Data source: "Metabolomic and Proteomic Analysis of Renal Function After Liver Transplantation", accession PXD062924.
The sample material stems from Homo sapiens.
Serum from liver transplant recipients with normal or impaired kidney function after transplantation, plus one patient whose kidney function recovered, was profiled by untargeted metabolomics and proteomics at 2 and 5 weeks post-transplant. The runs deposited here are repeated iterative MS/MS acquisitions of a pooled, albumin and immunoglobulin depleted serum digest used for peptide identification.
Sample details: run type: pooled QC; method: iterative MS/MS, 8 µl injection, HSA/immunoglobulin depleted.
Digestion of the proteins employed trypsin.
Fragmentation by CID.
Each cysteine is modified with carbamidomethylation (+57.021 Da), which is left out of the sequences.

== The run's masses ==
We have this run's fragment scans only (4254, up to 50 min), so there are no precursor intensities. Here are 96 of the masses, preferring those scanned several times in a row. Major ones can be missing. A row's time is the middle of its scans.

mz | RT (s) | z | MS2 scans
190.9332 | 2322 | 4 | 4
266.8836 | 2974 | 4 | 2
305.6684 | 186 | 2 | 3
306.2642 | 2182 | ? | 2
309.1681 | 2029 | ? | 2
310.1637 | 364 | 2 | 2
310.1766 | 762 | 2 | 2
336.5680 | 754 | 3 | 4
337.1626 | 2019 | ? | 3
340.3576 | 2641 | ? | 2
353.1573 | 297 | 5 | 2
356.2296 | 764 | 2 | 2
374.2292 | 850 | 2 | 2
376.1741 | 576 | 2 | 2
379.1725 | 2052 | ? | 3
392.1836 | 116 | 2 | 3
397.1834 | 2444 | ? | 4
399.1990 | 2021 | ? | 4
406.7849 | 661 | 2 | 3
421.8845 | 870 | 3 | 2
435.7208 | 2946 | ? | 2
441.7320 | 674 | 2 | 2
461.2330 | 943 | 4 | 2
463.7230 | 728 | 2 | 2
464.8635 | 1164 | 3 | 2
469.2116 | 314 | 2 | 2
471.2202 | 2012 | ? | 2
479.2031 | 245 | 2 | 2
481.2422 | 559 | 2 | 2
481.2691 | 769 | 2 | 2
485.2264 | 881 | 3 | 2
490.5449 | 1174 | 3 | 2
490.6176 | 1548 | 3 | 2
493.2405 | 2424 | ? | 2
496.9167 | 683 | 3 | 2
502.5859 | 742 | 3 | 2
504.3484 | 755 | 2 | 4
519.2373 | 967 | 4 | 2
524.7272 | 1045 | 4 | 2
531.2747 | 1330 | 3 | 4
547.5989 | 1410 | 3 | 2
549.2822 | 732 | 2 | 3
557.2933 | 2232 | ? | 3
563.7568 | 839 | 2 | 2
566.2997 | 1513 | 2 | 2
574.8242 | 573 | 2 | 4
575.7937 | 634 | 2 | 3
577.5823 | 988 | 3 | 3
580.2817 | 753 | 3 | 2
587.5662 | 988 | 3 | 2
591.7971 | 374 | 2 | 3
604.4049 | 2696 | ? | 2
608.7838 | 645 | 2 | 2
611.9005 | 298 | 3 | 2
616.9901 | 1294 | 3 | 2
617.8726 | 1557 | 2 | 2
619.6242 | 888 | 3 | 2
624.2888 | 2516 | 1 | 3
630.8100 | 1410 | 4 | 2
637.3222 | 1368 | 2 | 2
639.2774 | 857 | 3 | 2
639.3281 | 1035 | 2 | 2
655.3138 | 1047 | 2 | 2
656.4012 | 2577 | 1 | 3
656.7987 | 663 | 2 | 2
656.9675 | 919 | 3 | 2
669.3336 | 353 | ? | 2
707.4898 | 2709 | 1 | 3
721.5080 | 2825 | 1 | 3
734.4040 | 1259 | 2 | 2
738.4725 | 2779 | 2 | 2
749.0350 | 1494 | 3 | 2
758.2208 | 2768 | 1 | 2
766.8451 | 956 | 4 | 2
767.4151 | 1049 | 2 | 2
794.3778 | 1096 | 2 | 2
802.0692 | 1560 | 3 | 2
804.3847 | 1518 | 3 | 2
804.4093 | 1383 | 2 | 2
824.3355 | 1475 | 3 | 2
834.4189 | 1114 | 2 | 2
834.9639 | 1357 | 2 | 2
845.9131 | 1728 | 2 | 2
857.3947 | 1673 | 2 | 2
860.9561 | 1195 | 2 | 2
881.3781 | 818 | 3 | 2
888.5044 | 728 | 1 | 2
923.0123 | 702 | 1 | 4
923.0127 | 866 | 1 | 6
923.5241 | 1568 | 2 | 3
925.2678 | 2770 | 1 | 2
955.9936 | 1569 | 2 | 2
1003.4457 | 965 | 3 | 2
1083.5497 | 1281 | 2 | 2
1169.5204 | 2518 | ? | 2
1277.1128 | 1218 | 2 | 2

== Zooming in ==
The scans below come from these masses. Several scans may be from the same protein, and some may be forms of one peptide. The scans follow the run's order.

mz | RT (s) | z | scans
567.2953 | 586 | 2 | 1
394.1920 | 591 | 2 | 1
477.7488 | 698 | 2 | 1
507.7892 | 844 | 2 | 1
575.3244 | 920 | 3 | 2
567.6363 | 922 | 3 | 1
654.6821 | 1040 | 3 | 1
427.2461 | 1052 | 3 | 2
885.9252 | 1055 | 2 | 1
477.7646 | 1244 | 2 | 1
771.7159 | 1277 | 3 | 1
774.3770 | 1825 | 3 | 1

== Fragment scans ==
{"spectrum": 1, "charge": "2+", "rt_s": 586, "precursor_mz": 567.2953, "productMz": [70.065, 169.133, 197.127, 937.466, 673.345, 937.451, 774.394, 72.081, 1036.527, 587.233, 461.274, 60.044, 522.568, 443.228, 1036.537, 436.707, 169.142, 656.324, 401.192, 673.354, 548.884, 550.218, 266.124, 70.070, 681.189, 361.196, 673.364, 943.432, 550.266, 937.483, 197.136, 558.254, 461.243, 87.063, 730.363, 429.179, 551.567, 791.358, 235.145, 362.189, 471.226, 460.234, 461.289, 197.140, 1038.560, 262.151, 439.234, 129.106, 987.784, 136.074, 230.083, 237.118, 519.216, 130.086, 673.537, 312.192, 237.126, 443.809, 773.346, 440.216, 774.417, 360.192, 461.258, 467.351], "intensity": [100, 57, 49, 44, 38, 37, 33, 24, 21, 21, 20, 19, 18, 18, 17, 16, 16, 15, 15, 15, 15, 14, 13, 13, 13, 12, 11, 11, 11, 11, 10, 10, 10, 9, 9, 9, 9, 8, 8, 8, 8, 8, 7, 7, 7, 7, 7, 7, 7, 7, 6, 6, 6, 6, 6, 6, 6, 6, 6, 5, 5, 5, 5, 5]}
Potential peptides:
1) PVYTPDQSVK 0.99
Peak annotations: 60.044 -> immonium S, 70.065 -> immonium P, 72.081 -> immonium V, 130.086 -> y1-17, 136.074 -> immonium Y, 169.133 -> a2, 197.127 -> b2, 360.192 -> b3, 443.228 -> b4-18, 460.234 -> y8-18^2+, 461.243 -> b4, 461.274 -> y4, 656.324 -> y6-17, 673.354 -> y6, 774.394 -> y7, 937.466 -> y8, 1036.527 -> y9

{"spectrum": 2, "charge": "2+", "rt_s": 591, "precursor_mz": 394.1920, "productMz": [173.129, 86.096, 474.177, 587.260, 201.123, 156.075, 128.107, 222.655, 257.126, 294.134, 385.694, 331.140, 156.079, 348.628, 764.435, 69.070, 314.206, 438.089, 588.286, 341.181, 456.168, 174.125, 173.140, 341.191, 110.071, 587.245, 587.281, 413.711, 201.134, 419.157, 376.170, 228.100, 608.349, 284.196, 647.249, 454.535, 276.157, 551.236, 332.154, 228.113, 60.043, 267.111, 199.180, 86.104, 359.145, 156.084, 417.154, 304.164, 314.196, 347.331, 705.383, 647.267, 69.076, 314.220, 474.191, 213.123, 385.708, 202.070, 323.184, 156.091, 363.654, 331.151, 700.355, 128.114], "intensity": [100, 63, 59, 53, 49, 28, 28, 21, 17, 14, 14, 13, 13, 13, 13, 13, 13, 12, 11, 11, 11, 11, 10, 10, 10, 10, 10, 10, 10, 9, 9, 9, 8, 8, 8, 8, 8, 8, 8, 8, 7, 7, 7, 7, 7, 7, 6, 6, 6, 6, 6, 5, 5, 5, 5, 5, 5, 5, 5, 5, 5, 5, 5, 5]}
Potential peptides:
1) SLLGCTH 0.99
Peak annotations: 60.043 -> a1, 86.096 -> immonium L/I, 110.071 -> immonium H, 156.075 -> y1, 173.129 -> a2, 201.123 -> b2, 257.126 -> y2, 284.196 -> internal LLG, 294.134 -> y5^2+, 314.206 -> b3, 417.154 -> y3, 456.168 -> y4-18, 474.177 -> y4, 587.260 -> y5, 700.355 -> y6

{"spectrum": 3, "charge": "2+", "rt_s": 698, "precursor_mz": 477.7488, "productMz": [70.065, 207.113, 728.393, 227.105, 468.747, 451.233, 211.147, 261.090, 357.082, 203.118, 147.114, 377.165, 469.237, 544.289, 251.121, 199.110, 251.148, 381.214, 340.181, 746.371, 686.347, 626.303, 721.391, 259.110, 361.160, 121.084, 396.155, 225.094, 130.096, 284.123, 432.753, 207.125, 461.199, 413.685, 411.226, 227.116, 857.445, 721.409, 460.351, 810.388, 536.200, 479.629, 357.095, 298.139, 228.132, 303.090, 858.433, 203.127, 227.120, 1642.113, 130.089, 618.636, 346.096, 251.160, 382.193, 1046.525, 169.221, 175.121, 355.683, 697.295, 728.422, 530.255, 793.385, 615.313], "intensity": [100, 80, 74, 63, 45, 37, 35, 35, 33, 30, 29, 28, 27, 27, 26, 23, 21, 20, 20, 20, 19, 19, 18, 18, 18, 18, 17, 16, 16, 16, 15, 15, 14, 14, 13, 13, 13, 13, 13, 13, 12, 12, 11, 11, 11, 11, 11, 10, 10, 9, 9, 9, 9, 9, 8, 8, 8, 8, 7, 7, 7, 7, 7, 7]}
Potential peptides:
1) PEIAYAYK 0.99
Peak annotations: 70.065 -> immonium P, 147.114 -> y1, 199.110 -> a2, 227.105 -> b2, 340.181 -> b3, 381.214 -> y3, 411.226 -> b4, 468.747 -> precursor-18^2+, 469.237 -> precursor-17^2+, 615.313 -> y5, 728.393 -> y6, 857.445 -> y7

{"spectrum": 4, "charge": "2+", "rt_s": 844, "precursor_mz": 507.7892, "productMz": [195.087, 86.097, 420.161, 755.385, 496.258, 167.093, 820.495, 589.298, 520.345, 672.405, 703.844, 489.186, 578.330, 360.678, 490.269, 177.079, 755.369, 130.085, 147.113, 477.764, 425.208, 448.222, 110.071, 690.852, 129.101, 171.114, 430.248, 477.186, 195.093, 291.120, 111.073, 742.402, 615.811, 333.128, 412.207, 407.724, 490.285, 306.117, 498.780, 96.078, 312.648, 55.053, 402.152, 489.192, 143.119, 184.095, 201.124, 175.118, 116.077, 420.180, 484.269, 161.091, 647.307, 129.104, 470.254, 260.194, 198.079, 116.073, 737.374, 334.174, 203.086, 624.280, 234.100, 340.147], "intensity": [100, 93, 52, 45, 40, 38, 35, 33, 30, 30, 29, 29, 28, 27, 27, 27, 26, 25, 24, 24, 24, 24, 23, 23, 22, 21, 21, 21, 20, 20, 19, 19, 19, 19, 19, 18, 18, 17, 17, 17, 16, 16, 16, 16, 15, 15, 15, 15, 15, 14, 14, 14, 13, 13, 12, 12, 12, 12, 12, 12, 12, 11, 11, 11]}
Potential peptides:
1) GHNSVFLIK 0.95
Peak annotations: 86.097 -> immonium L/I, 110.071 -> immonium H, 129.101 -> y1-18, 130.085 -> y1-17, 147.113 -> y1, 167.093 -> a2, 177.079 -> b2-18, 195.087 -> b2, 260.194 -> y2, 291.120 -> b3-18, 312.648 -> b6-18^2+, 334.174 -> internal SVF, 448.222 -> internal NSVF, 498.780 -> precursor-18^2+, 520.345 -> y4, 624.280 -> b6-18, 737.374 -> b7-18, 755.385 -> b7, 820.495 -> y7

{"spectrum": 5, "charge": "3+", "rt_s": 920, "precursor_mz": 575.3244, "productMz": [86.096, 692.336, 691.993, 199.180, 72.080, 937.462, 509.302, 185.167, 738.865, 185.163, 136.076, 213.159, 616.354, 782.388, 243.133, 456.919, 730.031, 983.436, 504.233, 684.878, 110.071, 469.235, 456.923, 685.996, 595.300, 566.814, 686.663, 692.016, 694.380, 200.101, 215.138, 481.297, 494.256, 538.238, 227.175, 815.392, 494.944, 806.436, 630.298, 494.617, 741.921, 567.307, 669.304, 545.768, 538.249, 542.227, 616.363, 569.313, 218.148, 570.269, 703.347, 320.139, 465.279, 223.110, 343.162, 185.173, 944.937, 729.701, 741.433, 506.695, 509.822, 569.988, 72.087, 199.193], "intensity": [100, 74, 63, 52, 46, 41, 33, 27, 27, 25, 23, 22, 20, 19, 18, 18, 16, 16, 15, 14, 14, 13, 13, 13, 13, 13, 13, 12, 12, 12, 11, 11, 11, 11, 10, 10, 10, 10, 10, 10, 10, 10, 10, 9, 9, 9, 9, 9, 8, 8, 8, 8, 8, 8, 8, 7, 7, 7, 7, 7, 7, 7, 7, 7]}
Potential peptides:
1) LELHVDGPPPRPQLR 0.90
Peak annotations: 72.080 -> immonium V, 86.096 -> immonium L/I, 110.071 -> immonium H, 215.138 -> a2, 243.133 -> b2, 456.923 -> y12^3+, 494.617 -> y13^3+, 509.302 -> y9^2+, 566.814 -> y10^2+, 569.313 -> precursor-18^3+, 616.354 -> y11^2+, 684.878 -> y12^2+, 741.433 -> y13^2+

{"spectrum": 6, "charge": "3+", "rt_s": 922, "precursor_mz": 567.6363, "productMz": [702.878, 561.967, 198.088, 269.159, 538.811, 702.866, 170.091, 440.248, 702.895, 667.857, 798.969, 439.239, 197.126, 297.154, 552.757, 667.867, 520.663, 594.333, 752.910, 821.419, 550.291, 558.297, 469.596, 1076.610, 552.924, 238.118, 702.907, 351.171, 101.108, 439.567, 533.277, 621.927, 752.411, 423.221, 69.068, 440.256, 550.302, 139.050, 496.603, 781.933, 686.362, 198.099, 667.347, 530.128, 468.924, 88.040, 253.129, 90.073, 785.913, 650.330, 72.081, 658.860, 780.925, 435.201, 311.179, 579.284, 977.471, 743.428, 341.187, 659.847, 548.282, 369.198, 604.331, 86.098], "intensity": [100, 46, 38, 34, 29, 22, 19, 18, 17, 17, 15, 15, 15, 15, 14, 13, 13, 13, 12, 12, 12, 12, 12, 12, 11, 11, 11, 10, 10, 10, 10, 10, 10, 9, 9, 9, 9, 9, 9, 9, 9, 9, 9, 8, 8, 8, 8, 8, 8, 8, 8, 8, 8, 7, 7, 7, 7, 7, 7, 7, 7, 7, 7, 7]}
Potential peptides:
1) (+26.02)-NGVAQEPVHLDSPAIK 0.35
2) none of these 0.65
Peak annotations: 72.081 -> immonium V, 86.098 -> immonium L/I, 88.040 -> immonium D, 101.108 -> immonium K, 170.091 -> a2, 198.088 -> b2, 269.159 -> a3, 297.154 -> b3, 351.171 -> b4-17, 468.924 -> y13^3+, 538.811 -> y10^2+, 561.967 -> precursor-17^3+, 594.333 -> y11-18^2+, 667.347 -> y12^2+, 702.878 -> y13^2+, 743.428 -> y7, 752.411 -> y14^2+, 752.910 -> y14^2+ isotope, 780.925 -> y15^2+, 821.419 -> b8, 1076.610 -> y10

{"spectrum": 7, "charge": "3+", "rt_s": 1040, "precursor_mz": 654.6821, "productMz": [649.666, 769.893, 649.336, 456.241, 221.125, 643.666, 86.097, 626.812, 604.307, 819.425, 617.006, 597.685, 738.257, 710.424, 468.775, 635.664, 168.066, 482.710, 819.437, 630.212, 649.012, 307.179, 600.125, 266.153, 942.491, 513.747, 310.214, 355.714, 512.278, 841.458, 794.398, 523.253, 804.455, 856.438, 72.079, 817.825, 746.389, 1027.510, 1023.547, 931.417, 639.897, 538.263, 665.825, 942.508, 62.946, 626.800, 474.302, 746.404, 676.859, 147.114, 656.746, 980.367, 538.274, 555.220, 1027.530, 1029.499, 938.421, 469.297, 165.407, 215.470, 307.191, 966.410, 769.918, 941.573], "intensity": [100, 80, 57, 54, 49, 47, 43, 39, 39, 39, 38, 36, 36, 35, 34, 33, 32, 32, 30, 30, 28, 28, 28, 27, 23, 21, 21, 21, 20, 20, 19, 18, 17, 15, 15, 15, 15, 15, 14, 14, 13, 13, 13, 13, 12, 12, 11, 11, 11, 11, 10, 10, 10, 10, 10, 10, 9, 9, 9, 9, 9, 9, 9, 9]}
Potential peptides: not identified

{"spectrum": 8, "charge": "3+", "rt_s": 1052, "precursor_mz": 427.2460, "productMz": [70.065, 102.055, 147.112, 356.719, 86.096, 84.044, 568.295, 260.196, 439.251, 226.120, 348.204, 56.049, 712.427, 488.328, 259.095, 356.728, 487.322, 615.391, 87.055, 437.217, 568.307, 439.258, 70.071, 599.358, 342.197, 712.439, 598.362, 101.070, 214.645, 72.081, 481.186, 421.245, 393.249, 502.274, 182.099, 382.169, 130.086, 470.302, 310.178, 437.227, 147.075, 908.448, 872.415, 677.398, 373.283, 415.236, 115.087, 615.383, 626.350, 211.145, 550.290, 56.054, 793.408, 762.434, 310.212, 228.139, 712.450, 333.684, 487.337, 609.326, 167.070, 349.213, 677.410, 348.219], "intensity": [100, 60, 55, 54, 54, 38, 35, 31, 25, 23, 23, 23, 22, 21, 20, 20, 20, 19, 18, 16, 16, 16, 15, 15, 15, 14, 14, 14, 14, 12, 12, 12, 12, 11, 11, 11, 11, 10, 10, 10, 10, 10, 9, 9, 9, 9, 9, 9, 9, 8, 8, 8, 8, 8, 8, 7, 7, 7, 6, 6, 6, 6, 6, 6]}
Potential peptides:
1) PLVEEPQNLIK 0.99
Peak annotations: 70.065 -> immonium P, 72.081 -> immonium V, 84.044 -> immonium E-18, 86.096 -> immonium L/I, 87.055 -> immonium N, 101.070 -> immonium Q, 102.055 -> immonium E, 130.086 -> y1-17, 147.112 -> y1, 211.145 -> b2, 226.120 -> internal PQ, 260.196 -> y2, 310.212 -> b3, 348.204 -> y6-17^2+, 356.719 -> y6^2+, 373.283 -> y3, 421.245 -> y7^2+, 439.258 -> b4, 470.302 -> y4-17, 487.322 -> y4, 550.290 -> b5-18, 568.295 -> b5, 598.362 -> y5-17, 615.383 -> y5, 712.439 -> y6, 793.408 -> b7

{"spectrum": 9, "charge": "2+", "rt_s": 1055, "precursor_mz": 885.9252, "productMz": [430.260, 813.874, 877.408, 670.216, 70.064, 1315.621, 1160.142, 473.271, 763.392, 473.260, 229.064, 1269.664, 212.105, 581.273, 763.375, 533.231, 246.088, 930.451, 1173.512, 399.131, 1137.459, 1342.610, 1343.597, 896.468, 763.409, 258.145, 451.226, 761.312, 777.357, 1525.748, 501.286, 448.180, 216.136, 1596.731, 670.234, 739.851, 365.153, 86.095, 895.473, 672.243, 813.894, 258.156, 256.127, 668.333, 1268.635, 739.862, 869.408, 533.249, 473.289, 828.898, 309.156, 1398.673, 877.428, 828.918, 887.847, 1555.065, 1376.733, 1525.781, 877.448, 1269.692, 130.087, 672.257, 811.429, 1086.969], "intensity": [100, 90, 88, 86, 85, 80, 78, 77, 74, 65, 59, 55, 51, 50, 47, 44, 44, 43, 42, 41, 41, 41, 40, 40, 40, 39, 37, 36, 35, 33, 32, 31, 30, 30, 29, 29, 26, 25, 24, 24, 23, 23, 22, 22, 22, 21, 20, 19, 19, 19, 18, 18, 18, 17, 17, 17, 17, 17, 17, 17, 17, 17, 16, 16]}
Potential peptides: unknown

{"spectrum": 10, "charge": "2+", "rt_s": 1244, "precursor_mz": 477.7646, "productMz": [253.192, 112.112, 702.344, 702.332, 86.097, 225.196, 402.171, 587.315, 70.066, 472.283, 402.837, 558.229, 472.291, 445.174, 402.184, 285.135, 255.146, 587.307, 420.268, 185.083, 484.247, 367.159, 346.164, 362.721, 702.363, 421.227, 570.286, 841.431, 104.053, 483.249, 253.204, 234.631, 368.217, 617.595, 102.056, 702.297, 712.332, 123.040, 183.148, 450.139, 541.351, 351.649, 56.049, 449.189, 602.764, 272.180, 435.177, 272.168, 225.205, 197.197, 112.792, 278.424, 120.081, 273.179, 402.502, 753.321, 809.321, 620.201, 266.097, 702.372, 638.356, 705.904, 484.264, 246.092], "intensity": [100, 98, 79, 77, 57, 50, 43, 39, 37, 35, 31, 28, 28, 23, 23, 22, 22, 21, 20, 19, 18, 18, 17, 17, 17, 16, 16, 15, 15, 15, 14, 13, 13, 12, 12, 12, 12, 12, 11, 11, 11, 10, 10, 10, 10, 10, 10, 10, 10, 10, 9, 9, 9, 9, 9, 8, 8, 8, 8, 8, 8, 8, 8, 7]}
Potential peptides: unknown

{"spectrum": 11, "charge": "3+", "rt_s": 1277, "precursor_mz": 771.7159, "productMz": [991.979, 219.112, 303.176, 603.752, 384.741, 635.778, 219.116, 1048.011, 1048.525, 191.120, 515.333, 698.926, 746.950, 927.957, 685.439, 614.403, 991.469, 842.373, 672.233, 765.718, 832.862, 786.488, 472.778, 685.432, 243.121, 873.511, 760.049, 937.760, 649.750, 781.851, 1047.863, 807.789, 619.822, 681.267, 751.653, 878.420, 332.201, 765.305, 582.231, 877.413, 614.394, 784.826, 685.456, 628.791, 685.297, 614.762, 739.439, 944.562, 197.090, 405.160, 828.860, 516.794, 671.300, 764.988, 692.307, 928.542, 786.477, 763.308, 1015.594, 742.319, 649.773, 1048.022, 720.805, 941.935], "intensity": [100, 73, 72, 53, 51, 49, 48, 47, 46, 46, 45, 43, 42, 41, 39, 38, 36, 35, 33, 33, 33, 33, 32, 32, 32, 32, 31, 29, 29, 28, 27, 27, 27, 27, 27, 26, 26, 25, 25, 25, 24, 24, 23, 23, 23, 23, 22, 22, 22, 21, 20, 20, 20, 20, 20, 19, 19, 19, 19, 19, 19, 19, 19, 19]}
Potential peptides:
1) AFLEVNEEGSEAAASTAVVIAGR with a sodium ion in place of a proton (+21.982 Da) (unlocalised) 0.90
Peak annotations: 191.120 -> a2, 219.112 -> b2, 303.176 -> y3, 332.201 -> b3, 384.741 -> y8-18^2+, 472.778 -> y10^2+, 515.333 -> y5, 614.394 -> y6, 685.432 -> y7, 765.718 -> precursor-18^3+, 786.488 -> y8, 873.511 -> y9, 877.413 -> y18^2+, 944.562 -> y10, 991.469 -> y20^2+, 1015.594 -> y11, 1048.022 -> y21^2+, 1048.525 -> y21^2+ isotope

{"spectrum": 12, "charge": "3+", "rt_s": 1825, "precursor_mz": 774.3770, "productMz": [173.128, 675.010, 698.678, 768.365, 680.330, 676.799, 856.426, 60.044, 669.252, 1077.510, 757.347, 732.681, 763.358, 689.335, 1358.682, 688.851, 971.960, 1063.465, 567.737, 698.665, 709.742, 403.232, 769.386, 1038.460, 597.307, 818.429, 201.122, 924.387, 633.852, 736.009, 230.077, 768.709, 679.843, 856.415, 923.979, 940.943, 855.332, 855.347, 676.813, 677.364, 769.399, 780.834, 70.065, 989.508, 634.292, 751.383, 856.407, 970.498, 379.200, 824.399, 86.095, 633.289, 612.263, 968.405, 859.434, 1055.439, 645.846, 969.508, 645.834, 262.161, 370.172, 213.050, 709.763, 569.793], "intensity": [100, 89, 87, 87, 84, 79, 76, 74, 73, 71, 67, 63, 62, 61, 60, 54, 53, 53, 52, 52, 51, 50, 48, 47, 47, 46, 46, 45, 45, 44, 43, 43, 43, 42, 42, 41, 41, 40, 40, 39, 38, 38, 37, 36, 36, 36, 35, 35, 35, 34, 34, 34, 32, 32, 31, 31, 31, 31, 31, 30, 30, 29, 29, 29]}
Potential peptides:
1) NDNDNIFLSPLSISTAFAMTK and a sodium ion in place of a proton (+21.982 Da), position not fixed by the fragments 0.90
Peak annotations: 60.044 -> immonium S, 70.065 -> immonium P, 86.095 -> immonium L/I, 213.050 -> b2-17, 230.077 -> b2, 379.200 -> y3, 597.307 -> y5, 633.852 -> y12^2+, 677.364 -> y13^2+, 751.383 -> y7-18, 768.365 -> precursor-18^3+, 768.709 -> precursor-17^3+, 769.386 -> y7, 855.332 -> b7, 856.426 -> y8, 968.405 -> b8, 969.508 -> y9, 989.508 -> y18^2+, 1055.439 -> b9

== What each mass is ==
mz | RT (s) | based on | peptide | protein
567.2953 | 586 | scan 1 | PVYTPDQSVK | C5
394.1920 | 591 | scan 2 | SLLGCTH | HPX
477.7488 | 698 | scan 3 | PEIAYAYK | C5
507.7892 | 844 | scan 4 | GHNSVFLIK | HPX
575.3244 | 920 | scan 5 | LELHVDGPPPRPQLR | A1BG
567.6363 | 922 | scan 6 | (+26.02)-NGVAQEPVHLDSPAIK (only a guess) | A1BG, if the peptide is right
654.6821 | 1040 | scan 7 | unknown | -
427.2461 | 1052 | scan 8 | PLVEEPQNLIK | ALB
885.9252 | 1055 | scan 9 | unknown | -
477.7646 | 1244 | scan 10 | unknown | -
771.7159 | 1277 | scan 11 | AFLEVNEEGSEAAASTAVVIAGR, carrying a sodium ion in place of a proton (+21.982 Da) at an undetermined site | SERPINC1
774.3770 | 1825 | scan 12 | NDNDNIFLSPLSISTAFAMTK + a sodium ion in place of a proton (+21.982 Da) (site open) | SERPINC1

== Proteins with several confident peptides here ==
- Scans 1 and 3: 2 peptides of Complement C5 (C5, P01031). These scans cover residues 133-142 and 1555-1562 of its 1676 residues.
- Scans 2 and 4: 2 peptides of Hemopexin (HPX, P02790). These scans cover residues 104-112 and 456-462 of its 462 residues.
- Scans 11 and 12: 2 peptides of Antithrombin-III (SERPINC1, P01008). These scans cover residues 103-123 and 403-425 of its 464 residues.